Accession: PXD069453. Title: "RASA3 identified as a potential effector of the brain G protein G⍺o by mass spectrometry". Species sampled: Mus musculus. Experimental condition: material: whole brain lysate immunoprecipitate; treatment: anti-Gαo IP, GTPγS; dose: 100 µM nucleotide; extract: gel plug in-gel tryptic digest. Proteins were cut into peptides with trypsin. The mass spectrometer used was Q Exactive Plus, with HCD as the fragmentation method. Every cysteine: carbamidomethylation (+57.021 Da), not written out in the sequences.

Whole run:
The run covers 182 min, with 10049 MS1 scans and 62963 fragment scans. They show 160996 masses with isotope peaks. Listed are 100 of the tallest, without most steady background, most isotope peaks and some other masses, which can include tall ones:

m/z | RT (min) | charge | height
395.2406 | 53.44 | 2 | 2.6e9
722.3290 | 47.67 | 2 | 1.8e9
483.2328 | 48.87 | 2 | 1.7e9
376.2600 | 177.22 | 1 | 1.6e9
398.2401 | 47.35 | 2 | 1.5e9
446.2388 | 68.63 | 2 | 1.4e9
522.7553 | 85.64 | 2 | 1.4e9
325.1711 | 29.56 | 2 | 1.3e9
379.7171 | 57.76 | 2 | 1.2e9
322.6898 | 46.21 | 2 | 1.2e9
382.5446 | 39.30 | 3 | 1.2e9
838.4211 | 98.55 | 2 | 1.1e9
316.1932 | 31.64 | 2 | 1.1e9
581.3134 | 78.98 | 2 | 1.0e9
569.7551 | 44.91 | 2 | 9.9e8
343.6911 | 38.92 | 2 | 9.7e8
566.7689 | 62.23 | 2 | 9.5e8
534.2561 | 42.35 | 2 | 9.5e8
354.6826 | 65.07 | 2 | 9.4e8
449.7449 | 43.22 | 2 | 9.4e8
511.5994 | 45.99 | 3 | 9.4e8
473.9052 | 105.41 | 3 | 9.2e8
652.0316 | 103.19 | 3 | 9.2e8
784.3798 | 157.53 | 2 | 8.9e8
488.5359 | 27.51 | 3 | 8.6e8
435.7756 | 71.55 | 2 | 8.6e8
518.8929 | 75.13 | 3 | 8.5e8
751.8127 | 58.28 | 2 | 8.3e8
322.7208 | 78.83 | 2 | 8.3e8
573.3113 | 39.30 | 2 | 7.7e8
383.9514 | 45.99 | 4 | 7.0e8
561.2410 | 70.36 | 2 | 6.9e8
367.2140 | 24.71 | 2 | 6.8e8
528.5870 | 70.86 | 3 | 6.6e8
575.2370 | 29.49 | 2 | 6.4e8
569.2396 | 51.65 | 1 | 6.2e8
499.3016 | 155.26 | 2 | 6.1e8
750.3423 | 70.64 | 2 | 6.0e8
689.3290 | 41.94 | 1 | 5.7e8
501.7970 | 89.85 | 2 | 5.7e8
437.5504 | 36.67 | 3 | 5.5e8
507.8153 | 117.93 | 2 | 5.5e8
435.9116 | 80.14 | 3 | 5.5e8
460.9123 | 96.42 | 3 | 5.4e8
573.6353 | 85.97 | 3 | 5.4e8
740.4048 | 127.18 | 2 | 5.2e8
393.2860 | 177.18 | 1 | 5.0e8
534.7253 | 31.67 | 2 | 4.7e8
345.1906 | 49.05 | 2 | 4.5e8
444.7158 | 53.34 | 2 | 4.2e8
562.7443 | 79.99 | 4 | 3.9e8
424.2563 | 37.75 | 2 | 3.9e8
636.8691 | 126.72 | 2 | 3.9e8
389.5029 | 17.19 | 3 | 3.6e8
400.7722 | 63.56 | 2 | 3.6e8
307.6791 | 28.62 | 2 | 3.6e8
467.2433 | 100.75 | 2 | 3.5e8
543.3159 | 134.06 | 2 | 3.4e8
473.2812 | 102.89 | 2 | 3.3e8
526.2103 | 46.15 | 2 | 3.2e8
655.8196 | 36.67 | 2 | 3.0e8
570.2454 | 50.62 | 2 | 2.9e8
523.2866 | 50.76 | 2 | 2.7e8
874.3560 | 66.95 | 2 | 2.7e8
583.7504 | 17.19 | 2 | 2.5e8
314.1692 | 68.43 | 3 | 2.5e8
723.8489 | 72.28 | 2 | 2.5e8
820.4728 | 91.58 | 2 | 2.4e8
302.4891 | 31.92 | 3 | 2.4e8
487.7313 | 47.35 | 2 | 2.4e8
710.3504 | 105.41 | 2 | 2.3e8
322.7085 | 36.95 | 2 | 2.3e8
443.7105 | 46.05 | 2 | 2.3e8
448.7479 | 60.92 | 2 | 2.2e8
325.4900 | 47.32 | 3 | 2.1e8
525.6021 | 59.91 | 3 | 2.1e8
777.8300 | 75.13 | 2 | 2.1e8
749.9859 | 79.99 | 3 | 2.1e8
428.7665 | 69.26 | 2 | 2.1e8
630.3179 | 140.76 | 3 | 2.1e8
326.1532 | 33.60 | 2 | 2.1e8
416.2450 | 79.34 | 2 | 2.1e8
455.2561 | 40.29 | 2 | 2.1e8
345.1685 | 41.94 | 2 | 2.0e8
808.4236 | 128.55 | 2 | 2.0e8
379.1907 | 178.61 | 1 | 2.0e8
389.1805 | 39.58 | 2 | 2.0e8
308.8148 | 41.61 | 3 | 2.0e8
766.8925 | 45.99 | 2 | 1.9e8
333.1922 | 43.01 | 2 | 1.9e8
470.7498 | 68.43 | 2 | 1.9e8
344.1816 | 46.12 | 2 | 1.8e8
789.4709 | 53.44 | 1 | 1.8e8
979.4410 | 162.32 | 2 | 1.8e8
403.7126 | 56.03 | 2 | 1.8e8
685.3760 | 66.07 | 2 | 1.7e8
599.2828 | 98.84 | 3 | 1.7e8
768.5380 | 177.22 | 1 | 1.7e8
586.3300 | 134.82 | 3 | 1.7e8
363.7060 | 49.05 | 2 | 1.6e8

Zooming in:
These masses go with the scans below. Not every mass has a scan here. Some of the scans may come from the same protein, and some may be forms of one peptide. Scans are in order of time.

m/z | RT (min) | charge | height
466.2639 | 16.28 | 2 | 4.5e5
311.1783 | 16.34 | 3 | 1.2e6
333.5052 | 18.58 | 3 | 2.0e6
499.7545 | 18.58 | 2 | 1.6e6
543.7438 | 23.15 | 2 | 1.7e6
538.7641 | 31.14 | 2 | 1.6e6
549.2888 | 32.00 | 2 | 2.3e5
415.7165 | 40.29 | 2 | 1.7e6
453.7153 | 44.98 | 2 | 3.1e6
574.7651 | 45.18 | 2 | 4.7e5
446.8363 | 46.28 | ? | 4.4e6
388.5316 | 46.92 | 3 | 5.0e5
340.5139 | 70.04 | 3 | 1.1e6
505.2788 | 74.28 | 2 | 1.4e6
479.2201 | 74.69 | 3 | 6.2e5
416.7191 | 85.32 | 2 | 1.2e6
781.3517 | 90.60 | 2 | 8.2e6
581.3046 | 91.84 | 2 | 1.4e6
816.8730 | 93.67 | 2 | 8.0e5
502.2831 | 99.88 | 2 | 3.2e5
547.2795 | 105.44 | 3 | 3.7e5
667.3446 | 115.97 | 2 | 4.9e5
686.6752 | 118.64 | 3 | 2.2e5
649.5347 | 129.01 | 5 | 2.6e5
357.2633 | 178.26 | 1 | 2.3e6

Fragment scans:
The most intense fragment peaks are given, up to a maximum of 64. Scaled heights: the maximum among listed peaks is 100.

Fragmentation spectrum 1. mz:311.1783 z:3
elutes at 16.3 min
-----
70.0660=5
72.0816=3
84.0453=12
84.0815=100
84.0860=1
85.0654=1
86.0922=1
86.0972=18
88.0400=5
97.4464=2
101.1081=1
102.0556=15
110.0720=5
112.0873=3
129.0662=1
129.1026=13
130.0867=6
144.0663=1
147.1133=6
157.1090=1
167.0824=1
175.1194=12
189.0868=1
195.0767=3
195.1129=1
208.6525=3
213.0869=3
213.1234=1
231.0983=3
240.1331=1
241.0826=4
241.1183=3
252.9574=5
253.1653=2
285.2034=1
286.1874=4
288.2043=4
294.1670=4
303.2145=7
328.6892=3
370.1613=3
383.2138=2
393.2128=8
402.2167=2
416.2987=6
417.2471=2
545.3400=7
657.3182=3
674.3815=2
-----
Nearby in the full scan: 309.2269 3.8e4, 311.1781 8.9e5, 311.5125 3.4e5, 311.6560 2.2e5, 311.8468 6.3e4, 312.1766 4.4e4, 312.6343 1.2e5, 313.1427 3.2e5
Sequences that fit: {"KEEELRK": "98%"}
Explained peaks: imm E-H2O (84.05), imm K-NH3 (84.08), imm L/I (86.10), a1 (101.11), imm E (102.06), imm R-NH3 (112.09), y1-H2O (129.10), y1-NH3 (130.09), y1 (147.11), y3(2+) (208.65), b2-H2O (240.13), b2-NH3 (241.12), y2-H2O (285.20), y2-NH3 (286.19), y2 (303.21), y5-H2O(2+) (328.69), b3-NH3 (370.16), b6(2+) (393.21), y6(2+) (402.22), y3 (416.30), y4 (545.34), y5 (674.38)

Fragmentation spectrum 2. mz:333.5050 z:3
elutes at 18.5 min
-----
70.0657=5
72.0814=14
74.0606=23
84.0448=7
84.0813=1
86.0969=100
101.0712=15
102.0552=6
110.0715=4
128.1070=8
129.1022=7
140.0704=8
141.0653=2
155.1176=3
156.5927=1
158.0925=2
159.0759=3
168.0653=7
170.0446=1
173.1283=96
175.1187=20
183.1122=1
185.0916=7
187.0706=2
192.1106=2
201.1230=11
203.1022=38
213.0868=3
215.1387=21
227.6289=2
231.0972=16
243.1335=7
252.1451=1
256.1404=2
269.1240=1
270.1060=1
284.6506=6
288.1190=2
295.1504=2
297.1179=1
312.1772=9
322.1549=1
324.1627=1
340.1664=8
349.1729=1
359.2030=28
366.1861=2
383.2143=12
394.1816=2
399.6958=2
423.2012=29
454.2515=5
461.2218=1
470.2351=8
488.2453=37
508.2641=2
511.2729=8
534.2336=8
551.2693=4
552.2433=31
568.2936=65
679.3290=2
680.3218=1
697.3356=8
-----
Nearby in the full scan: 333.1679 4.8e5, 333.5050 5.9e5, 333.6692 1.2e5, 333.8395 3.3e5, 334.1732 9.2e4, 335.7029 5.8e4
Sequences that fit: {"TVTEGGAAHR": "99%"}
Explained peaks: imm V (72.08), a1 (74.06), imm E-H2O (84.04), imm E (102.06), imm H (110.07), y2(2+) (156.59), y1-NH3 (158.09), internal EG-CO (159.08), a2 (173.13), y1 (175.12), b2-H2O (183.11), internal EG (187.07), y3(2+) (192.11), b2 (201.12), internal TE-CO (203.10), internal TE-H2O (213.09), y4(2+) (227.63), internal TE (231.10), y5(2+) (256.14), internal TEG-H2O (270.11), y6(2+) (284.65), internal TEG (288.12), y2-NH3 (295.15), y2 (312.18), y7-H2O(2+) (340.17), y7(2+) (349.17), y3-NH3 (366.19), y3 (383.21), y8(2+) (399.70), y4 (454.25), y5 (511.27), y6-NH3 (551.27), y6 (568.29), y7-H2O (679.33), y7 (697.34)

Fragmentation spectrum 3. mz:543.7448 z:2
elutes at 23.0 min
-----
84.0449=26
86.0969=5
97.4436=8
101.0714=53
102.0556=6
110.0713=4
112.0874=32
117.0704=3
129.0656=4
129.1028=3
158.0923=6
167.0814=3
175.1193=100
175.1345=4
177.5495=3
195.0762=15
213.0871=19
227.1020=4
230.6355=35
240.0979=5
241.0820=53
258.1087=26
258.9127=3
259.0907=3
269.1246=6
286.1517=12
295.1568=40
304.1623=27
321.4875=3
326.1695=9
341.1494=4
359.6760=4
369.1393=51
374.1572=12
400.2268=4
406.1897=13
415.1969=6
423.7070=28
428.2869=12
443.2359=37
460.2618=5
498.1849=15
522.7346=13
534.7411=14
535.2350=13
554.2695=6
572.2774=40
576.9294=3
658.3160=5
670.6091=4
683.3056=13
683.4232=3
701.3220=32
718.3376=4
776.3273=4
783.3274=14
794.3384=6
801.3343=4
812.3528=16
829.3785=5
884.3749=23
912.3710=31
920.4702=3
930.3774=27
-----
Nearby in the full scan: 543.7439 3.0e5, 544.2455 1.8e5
Sequences that fit: {"[Gln->pyro-Glu]-QEQEERER": "99%"}
Explained peaks: a1 (84.04), imm Q (101.07), imm E (102.06), imm R-NH3 (112.09), y1-NH3 (158.09), y1 (175.12), a2 (213.09), internal EQ-H2O (240.10), b2 (241.08), internal EQ (258.11), internal EE (259.09), y2-H2O (286.15), y4(2+) (295.16), y2 (304.16), a3 (341.15), y5(2+) (359.68), b3 (369.14), y6-NH3(2+) (415.20), y6(2+) (423.71), y3-NH3 (443.24), y3 (460.26), b4 (498.18), parent-H2O(2+) (534.74), parent-NH3(2+) (535.24), y4-NH3 (572.28), y5-NH3 (701.32), b6 (783.33), y6-NH3 (829.38), a7 (884.37), b7 (912.37)

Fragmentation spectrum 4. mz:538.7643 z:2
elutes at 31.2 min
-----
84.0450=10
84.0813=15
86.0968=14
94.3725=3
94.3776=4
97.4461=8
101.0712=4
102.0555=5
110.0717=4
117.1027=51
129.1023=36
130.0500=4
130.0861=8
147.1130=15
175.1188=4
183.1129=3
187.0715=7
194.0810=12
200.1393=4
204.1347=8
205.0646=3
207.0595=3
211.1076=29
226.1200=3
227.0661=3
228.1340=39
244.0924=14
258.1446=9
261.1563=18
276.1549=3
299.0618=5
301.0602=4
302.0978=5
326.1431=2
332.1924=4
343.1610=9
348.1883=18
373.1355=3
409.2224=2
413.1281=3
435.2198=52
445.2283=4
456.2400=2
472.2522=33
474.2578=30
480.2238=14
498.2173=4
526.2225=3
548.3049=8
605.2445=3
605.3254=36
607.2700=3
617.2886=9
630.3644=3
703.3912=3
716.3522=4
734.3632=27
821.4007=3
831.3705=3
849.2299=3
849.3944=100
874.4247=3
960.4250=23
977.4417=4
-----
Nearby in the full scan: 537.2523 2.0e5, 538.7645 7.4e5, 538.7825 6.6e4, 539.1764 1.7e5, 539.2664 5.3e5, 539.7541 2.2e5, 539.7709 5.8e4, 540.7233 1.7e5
Sequences that fit: {"VQDEGISSGGK": "99%"}
Explained peaks: imm E-H2O (84.05), imm K-NH3 (84.08), imm L/I (86.10), imm Q (101.07), imm E (102.06), y1-H2O (129.10), y1-NH3 (130.09), y1 (147.11), internal EG (187.07), a2 (200.14), y2 (204.13), b2-NH3 (211.11), b2 (228.13), internal QD (244.09), internal GIS (258.14), y3 (261.16), internal DEG (302.10), b3 (343.16), y4 (348.19), internal QDE (373.14), y5 (435.22), y10-H2O(2+) (480.22), y6 (548.30), y7 (605.33), y8-H2O (716.35), y8 (734.36), y9 (849.39), y10-NH3 (960.43)

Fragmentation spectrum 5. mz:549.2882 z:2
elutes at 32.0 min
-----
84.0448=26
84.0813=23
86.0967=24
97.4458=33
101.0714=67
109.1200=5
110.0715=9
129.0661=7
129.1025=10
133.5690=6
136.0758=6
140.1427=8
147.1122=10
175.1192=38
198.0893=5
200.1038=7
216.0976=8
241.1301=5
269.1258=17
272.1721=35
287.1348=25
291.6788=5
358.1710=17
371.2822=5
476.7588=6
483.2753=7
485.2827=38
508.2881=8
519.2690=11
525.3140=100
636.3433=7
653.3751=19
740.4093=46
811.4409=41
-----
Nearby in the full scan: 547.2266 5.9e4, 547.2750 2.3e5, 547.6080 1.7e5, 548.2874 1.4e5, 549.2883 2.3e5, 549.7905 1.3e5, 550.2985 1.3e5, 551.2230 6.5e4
Sequences that fit: {"ASQASQPPGVR": "99%"}
Explained peaks: imm Q-NH3 (84.04), imm Q (101.07), y1 (175.12), internal SQ-H2O (198.09), internal QA (200.10), internal SQ (216.10), b3-H2O (269.13), b3 (287.13), b4 (358.17), y5-NH3 (508.29), y5 (525.31), y6-NH3 (636.34), y6 (653.38), y7 (740.41), y8 (811.44)

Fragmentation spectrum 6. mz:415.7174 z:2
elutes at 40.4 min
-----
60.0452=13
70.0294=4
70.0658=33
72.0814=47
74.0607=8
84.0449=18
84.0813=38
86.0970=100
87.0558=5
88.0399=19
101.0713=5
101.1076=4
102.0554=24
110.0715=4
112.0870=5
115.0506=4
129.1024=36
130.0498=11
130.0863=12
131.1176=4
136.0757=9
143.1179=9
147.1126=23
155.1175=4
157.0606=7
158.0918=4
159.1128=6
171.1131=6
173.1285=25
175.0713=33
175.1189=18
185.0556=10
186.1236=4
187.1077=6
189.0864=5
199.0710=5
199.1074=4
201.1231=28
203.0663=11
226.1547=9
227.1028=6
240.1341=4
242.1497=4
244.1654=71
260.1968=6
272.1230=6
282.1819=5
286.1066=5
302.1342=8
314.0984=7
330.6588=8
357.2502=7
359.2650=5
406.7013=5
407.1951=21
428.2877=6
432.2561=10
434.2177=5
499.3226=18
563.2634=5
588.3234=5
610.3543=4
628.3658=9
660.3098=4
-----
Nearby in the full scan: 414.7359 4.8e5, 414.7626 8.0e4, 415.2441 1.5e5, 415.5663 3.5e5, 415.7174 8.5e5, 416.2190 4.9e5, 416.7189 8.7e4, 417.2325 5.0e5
Sequences that fit: {"DSQ[Deamidated]AALPK": "99%"}
Explained peaks: imm S (60.05), imm P (70.07), imm K-NH3 (84.08), imm L/I (86.10), a1 (88.04), imm K (101.11), y1-H2O (129.10), y1-NH3 (130.09), y1 (147.11), a2 (175.07), b2-H2O (185.06), b2 (203.07), y2-H2O (226.15), y2 (244.17), internal Q[Deamidated]AA (272.12), internal ALP (282.18), b3-H2O (314.10), y3 (357.25), y4 (428.29), y5 (499.32), y6 (628.37)

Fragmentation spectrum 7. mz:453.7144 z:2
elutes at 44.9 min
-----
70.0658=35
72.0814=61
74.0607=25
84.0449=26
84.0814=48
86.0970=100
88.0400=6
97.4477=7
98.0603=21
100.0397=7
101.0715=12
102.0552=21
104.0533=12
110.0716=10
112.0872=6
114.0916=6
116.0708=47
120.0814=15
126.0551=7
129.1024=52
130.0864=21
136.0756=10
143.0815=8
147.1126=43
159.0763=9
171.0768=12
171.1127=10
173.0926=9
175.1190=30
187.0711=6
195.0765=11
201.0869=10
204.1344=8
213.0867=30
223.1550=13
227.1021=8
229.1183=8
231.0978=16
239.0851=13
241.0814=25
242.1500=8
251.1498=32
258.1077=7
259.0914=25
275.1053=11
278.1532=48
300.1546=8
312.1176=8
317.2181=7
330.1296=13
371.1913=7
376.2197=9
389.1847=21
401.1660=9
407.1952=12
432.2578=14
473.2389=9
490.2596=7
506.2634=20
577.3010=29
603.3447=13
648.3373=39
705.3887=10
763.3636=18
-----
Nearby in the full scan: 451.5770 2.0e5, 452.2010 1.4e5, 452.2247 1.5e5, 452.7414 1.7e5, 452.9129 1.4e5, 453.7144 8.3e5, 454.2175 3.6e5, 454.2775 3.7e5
Sequences that fit: {"[Acetyl]-TDAAVEMK": "90%"}
Explained peaks: imm V (72.08), imm T (74.06), imm E-H2O (84.04), imm K-NH3 (84.08), imm D (88.04), imm E (102.06), imm M (104.05), a1 (116.07), y1-H2O (129.10), y1-NH3 (130.09), y1 (147.11), a2 (231.10), b2-H2O (241.08), internal AAV (242.15), internal DAA (258.11), b2 (259.09), y2 (278.15), internal AVE (300.15), b3-H2O (312.12), b3 (330.13), internal AAVE (371.19), y3-H2O (389.18), b4 (401.17), y3 (407.20), y4 (506.26), y5 (577.30), y6 (648.34), y7 (763.36)

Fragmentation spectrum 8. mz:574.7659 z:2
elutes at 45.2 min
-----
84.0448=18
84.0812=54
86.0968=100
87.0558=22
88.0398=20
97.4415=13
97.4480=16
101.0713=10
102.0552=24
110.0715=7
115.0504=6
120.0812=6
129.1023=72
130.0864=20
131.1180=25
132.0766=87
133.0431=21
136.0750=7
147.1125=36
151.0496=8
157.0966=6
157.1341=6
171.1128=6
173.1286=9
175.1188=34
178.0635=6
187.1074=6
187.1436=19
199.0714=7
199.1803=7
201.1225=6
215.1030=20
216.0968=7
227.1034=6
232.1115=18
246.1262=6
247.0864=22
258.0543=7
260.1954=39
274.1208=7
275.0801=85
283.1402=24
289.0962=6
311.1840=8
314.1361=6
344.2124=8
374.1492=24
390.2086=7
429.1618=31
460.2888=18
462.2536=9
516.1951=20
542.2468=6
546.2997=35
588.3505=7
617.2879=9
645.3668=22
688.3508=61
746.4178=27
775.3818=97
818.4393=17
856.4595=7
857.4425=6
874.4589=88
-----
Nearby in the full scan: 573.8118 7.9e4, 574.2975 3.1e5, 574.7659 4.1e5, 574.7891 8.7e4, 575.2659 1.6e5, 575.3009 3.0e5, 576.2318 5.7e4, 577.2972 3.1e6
Sequences that fit: {"NCVSPESDIK": "99%"}
Explained peaks: imm E-H2O (84.04), imm K-NH3 (84.08), imm L/I (86.10), a1 (87.06), imm D (88.04), imm E (102.06), y1-H2O (129.10), y1-NH3 (130.09), imm C(cam) (133.04), y1 (147.11), internal VS (187.11), internal PE (227.10), a2 (247.09), b2-NH3 (258.05), y2 (260.20), b2 (275.08), internal SPE (314.14), b3 (374.15), internal PESD (429.16), y4 (462.25), internal PESDI (542.25), y6 (688.35), y7 (775.38)

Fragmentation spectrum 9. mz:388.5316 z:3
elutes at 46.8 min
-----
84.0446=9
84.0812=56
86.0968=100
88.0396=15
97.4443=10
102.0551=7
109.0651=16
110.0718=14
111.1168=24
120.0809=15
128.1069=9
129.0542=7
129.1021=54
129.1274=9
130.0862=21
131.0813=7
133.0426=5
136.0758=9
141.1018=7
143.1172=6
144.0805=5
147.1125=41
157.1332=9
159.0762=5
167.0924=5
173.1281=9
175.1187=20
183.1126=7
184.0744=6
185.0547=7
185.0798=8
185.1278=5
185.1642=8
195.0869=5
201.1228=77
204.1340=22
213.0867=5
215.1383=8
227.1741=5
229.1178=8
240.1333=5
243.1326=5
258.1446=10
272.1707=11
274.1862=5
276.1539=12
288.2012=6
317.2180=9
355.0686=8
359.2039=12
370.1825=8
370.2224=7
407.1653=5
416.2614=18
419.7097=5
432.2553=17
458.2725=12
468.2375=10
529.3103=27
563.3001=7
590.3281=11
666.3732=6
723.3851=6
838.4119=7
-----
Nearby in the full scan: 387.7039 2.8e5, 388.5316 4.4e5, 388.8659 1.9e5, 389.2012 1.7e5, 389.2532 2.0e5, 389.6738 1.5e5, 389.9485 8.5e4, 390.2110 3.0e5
Sequences that fit: {"DLPDGHAVSPR": "99%"}
Explained peaks: imm L/I (86.10), a1 (88.04), imm H (110.07), y1 (175.12), a2 (201.12), b2 (229.12), internal AVS-H2O (240.13), internal AVS (258.14), y2 (272.17), y3 (359.20), internal PDGH (407.17), y8(2+) (419.71), y4 (458.27), y9(2+) (468.24), y5 (529.31), y6 (666.37), y7 (723.39), y8 (838.41)

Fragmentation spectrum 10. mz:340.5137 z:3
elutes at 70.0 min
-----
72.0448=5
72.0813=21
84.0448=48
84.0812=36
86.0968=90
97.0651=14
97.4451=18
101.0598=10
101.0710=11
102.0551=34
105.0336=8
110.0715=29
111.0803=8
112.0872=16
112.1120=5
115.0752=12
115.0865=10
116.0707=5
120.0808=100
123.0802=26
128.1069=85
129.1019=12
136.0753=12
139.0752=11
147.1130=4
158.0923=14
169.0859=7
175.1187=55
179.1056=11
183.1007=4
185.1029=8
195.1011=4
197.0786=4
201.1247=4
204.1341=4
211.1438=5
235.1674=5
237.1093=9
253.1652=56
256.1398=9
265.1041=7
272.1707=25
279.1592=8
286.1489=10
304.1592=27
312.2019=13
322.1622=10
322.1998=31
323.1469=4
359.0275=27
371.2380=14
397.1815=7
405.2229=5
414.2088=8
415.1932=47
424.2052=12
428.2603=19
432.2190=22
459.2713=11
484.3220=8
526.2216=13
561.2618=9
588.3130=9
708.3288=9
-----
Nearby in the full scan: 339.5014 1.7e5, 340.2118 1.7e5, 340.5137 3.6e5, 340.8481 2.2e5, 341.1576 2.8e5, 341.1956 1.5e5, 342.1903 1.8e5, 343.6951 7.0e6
Sequences that fit: {"[Acetyl]-LRFEQER": "80%"}
Explained peaks: imm E-H2O (84.04), imm L/I (86.10), imm Q (101.07), imm E (102.06), imm R-NH3 (112.09), imm F (120.08), a1 (128.11), y1-NH3 (158.09), y1 (175.12), y2-H2O (286.15), y2 (304.16), b2 (312.20), y3-H2O (414.21), y3-NH3 (415.19), y6-NH3(2+) (424.21), y3 (432.22), b3 (459.27), y4 (561.26), b4 (588.31), y5 (708.33)

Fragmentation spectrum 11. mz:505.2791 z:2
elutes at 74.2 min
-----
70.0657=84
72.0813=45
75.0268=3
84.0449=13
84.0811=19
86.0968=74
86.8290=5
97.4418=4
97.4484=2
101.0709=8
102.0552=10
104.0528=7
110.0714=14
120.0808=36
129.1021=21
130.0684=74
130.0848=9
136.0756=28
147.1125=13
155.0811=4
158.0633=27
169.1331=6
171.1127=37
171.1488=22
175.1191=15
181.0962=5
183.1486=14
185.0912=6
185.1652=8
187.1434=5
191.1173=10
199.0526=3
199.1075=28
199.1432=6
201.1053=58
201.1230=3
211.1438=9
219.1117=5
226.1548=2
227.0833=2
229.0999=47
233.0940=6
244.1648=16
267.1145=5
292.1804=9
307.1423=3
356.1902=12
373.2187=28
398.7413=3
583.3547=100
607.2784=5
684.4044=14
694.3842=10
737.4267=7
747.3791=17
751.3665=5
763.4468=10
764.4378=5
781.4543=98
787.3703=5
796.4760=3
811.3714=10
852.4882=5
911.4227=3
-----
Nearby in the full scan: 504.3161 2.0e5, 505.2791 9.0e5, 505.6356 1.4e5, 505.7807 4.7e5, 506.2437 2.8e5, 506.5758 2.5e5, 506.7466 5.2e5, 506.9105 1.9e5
Sequences that fit: {"[Delta:H(2)C(2)]-MAPTPIPTR": "80%"}
Explained peaks: imm P (70.07), imm L/I (86.10), imm M (104.05), a1 (130.07), b1 (158.06), internal PT-CO (171.11), y1 (175.12), internal PT-H2O (181.10), internal PI-CO (183.15), internal PT (199.11), a2 (201.11), internal PI (211.14), b2 (229.10), y5(2+) (292.18), y3-NH3 (356.19), y3 (373.22), y5 (583.35), y6 (684.40), y7-H2O (763.45), y7-NH3 (764.44), y7 (781.45), y8 (852.49)

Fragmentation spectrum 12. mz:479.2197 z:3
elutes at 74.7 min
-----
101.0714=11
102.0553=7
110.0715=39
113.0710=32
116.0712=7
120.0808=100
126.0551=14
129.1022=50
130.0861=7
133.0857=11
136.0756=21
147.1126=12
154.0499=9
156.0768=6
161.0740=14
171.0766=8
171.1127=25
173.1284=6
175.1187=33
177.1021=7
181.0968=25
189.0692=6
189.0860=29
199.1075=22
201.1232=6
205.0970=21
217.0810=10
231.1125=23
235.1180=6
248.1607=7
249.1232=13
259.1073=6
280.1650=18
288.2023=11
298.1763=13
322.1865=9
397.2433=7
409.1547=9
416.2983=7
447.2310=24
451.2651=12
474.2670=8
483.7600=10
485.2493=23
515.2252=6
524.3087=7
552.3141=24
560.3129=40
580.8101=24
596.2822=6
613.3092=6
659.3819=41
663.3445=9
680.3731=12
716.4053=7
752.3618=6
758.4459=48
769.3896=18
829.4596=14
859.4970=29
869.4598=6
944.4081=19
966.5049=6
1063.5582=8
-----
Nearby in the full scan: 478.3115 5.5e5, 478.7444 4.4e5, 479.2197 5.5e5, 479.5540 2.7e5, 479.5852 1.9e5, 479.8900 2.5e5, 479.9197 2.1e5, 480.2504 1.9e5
Sequences that fit: {"SEFKDESQYFR": "99%"}
Explained peaks: imm Q (101.07), imm E (102.06), imm F (120.08), imm Y (136.08), y1 (175.12), a2 (189.09), b2 (217.08), y2 (322.19), y3 (485.25), y4-NH3 (596.28), y4 (613.31), y7 (944.41)

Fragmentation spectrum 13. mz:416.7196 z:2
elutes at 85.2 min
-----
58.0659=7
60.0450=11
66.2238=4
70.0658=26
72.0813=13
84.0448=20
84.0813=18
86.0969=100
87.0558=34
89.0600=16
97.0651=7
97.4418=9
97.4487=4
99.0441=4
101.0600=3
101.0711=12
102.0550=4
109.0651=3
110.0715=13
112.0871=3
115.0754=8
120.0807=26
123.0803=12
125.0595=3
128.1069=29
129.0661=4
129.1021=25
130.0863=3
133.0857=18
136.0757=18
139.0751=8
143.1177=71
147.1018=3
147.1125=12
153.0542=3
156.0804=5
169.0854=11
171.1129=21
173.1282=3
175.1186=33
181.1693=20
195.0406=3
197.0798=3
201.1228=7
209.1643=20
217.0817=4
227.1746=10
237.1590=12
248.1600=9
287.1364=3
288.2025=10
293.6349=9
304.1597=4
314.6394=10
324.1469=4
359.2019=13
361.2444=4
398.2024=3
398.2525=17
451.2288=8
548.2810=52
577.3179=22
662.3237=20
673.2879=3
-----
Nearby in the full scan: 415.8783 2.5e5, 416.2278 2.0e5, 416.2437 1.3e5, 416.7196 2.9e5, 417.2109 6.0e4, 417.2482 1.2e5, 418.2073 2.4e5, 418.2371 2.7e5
Sequences that fit: {"GLNPFER": "98%"}
Explained peaks: imm P (70.07), imm E-H2O (84.04), imm L/I (86.10), imm N (87.06), imm E (102.06), imm R-NH3 (112.09), imm F (120.08), a2 (143.12), b2 (171.11), y1 (175.12), y2-NH3 (287.14), y2 (304.16), y3 (451.23), y4 (548.28), y5 (662.32)

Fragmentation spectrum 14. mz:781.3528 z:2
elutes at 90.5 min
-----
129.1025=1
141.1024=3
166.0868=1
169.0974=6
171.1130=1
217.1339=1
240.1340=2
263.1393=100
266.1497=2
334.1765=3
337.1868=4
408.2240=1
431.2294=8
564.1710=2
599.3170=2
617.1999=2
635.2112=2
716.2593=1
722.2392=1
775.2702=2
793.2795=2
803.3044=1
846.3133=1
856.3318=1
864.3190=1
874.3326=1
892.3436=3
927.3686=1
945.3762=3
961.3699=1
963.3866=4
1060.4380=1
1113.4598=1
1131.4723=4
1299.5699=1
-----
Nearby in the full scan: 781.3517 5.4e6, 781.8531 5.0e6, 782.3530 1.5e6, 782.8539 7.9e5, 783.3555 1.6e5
Sequences that fit: {"VASASGGSCDAPAPAPF": "99%"}
Explained peaks: internal AP-CO (141.10), y1 (166.09), internal AP (169.10), b2 (171.11), b3-H2O (240.13), y2 (263.14), internal PAP (266.15), y3 (334.18), internal APAP (337.19), y4 (431.23), y6 (599.32), b10-H2O (874.33), b10 (892.34), b11-H2O (945.38), b11 (963.39), b12 (1060.44), b13-H2O (1113.46), b13 (1131.47), b15 (1299.57)

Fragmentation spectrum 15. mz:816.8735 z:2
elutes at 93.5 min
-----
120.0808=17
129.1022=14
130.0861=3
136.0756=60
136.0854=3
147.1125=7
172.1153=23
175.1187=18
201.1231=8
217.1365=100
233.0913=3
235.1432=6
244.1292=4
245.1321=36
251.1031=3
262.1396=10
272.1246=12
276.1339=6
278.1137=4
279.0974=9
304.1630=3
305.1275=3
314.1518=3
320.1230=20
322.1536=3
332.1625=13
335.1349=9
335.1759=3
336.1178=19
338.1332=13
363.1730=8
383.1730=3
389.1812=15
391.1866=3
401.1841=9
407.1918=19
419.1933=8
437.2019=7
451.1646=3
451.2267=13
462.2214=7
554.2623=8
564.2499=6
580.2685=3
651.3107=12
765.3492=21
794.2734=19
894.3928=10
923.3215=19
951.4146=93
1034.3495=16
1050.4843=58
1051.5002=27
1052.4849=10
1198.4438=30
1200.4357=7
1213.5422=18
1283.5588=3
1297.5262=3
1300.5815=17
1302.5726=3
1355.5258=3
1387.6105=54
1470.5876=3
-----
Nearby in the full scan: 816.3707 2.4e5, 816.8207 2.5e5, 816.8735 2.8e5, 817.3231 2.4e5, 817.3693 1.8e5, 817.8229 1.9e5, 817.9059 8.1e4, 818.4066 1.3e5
Sequences that fit: unidentified

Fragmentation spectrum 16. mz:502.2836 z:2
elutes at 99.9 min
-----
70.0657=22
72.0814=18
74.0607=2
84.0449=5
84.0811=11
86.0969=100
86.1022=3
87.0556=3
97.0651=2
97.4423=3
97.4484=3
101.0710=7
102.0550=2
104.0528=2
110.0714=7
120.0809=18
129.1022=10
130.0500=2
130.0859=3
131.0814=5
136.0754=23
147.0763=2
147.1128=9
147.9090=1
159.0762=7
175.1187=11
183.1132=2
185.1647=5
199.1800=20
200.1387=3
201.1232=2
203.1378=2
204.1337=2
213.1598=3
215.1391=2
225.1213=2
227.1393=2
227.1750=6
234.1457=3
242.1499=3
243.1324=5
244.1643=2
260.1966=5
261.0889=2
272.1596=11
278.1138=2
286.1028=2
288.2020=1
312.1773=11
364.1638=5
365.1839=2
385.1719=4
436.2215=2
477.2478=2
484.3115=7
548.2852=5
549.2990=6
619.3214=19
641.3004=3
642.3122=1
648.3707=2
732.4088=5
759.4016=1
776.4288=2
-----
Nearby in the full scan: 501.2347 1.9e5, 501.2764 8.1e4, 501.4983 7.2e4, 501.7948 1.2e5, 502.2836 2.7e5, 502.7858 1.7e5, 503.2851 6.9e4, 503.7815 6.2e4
Sequences that fit: {"SALIAALCGK": "99%"}
Explained peaks: imm K-NH3 (84.08), imm L/I (86.10), y1-H2O (129.10), y1-NH3 (130.09), a2 (131.08), y1 (147.11), b2 (159.08), y2 (204.13), a3 (244.16), b3 (272.16), y3 (364.16), y4 (477.25), y5 (548.29), y6 (619.32), y7 (732.41)

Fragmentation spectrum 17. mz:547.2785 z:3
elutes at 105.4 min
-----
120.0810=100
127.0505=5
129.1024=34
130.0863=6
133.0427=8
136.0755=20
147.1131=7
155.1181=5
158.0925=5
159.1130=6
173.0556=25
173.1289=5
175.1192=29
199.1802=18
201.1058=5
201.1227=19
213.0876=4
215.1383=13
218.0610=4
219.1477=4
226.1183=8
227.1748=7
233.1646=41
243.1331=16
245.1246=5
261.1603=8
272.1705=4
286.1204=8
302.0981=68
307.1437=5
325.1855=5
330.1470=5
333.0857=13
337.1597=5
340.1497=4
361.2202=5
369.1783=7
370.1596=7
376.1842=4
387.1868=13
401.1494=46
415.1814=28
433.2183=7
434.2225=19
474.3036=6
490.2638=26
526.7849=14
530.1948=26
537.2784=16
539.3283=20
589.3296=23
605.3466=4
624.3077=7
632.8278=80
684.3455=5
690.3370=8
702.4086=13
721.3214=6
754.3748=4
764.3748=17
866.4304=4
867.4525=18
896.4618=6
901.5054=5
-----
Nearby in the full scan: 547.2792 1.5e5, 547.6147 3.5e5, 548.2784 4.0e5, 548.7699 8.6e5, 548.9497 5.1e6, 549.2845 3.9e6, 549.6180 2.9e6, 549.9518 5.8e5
Sequences that fit: {"IFDPDRYQMVISR": "99%"}
Explained peaks: imm F (120.08), imm Y (136.08), y1-NH3 (158.09), y1 (175.12), a2 (233.16), y2-NH3 (245.12), b2 (261.16), b3 (376.18), y4 (474.30), y8(2+) (526.78), y5 (605.35), b10-H2O(2+) (624.31), y10(2+) (632.83), y11(2+) (690.34), y7 (896.46)

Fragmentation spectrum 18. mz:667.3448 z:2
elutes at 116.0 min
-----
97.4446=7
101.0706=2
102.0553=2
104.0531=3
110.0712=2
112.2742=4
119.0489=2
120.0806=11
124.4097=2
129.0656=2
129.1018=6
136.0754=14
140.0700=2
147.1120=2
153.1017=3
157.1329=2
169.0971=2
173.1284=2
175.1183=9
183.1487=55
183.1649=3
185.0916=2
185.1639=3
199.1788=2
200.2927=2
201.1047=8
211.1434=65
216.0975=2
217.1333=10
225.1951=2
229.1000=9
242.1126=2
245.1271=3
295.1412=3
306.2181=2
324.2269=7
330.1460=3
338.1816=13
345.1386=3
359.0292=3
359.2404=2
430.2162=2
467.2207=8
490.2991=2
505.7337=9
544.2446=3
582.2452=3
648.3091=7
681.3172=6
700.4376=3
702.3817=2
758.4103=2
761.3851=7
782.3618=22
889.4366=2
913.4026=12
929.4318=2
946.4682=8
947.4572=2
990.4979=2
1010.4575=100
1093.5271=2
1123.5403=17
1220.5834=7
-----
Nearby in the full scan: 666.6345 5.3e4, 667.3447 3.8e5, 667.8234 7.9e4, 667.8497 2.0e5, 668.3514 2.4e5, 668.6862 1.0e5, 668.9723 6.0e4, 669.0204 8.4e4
Sequences that fit: {"IPLPMTVDEYR": "99%"}
Explained peaks: imm E (102.06), imm M (104.05), imm Y (136.08), y1 (175.12), a2 (183.15), internal PM-CO (201.10), b2 (211.14), internal PM (229.10), b3-H2O (306.22), b3 (324.23), internal PMT (330.15), y2 (338.18), y3 (467.22), y8(2+) (505.73), internal PMTVD (544.24), y4 (582.25), y5 (681.32), y6 (782.36), y7 (913.40), y8 (1010.46), y9 (1123.54), y10 (1220.58)

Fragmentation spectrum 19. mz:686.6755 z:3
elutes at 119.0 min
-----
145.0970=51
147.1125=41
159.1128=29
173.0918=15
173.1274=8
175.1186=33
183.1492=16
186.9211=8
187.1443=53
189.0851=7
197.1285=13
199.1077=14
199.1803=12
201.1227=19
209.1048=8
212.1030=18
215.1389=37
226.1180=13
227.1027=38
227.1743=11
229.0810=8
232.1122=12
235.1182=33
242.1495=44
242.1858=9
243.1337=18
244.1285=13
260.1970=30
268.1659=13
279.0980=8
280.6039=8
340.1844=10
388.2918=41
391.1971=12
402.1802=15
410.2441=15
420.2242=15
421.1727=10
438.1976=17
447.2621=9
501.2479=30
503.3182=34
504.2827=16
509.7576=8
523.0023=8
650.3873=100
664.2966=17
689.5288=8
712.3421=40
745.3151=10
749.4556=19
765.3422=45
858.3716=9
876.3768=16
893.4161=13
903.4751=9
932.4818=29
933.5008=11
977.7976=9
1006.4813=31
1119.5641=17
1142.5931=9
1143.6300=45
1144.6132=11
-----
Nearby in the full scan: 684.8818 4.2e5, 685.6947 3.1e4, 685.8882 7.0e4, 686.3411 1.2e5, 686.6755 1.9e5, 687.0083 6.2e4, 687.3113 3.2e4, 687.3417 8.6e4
Sequences that fit: {"LQCVPNPELLQTEDCLK as its M+1 isotope": "99%"}
Explained peaks: y1 (147.11), b2 (242.15), y2-H2O (242.19), y2 (260.20), internal PEL (340.18), b3 (402.18), y3 (420.22), y7-H2O(2+) (438.20), b4 (501.25), y5 (664.30), b6 (712.34), y6 (765.34), y7-NH3 (876.38), y8 (1006.48), y9 (1119.56)

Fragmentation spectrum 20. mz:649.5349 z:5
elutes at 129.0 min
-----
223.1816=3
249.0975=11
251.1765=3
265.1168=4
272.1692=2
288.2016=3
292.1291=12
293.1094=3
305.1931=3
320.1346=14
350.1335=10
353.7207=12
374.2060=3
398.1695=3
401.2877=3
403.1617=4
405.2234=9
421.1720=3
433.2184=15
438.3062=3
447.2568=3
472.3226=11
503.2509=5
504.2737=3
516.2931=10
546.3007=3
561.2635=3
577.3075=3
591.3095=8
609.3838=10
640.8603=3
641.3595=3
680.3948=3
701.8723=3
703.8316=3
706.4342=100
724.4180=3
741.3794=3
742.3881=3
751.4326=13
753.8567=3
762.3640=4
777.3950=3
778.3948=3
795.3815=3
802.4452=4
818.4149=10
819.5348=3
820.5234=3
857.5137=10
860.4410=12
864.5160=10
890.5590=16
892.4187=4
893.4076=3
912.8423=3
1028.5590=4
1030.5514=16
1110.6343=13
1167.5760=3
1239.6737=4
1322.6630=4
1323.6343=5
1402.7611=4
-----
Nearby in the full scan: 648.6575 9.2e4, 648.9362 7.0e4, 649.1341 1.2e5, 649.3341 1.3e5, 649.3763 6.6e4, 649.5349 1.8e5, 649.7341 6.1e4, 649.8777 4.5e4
Sequences that fit: {"QGDTNTITNVFDTVM[Oxidation]RVHYPSALGHLAIR as its M+1 isotope": "30%"}
Explained peaks: y2 (288.20), y5(2+) (305.19), y4 (472.32), y5 (609.38)

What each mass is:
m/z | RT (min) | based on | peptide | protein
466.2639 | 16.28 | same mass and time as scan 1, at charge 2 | KEEELRK | Dbn1 (or a close relative)
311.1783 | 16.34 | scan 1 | KEEELRK | Dbn1 (or a close relative)
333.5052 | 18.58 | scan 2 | TVTEGGAAHR | Ppp1r9b
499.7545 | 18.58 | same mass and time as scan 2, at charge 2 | TVTEGGAAHR | Ppp1r9b
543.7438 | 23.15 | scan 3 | [Gln->pyro-Glu]-QEQEERER | Dbn1
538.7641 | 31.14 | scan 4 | VQDEGISSGGK | Rtn3
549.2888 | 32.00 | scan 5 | ASQASQPPGVR | Ppp6r1
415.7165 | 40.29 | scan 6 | DSQ[Deamidated]AALPK | Dbn1
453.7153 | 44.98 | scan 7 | [Acetyl]-TDAAVEMK | Dbn1
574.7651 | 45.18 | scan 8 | NCVSPESDIK | Slc22a23
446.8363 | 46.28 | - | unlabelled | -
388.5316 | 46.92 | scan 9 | DLPDGHAVSPR | Camsap3
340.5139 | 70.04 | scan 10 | [Acetyl]-LRFEQER (uncertain) | Dbn1 (or a close relative), if the peptide is right
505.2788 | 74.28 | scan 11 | [Delta:H(2)C(2)]-MAPTPIPTR (uncertain) | Dbn1, if the peptide is right
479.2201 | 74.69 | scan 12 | SEFKDESQYFR | Prex1
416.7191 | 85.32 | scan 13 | GLNPFER | Grid2
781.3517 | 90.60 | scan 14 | VASASGGSCDAPAPAPF | Dbn1
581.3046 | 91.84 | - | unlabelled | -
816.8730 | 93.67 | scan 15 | unlabelled | -
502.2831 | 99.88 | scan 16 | SALIAALCGK | Irgq
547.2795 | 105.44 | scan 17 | IFDPDRYQMVISR | Epm2aip1
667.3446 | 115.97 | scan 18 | IPLPMTVDEYR | Pitpnm2
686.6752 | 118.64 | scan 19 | LQCVPNPELLQTEDCLK as its M+1 isotope | Vac14
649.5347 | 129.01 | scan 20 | QGDTNTITNVFDTVM[Oxidation]RVHYPSALGHLAIR as its M+1 isotope (only a guess) | Pitpnm2, if the peptide is right
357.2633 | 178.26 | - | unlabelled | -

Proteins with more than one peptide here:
- Scans 1, 3, 6, 7 and 14: 5 peptides of Drebrin (Dbn1, Q9QXS6). These scans cover residues 72-79, 166-173, 186-192, 216-223 and 300-316 of its 706 residues. 1 of the peptides could also come from a close relative. Scans 10 and 11 may belong here too.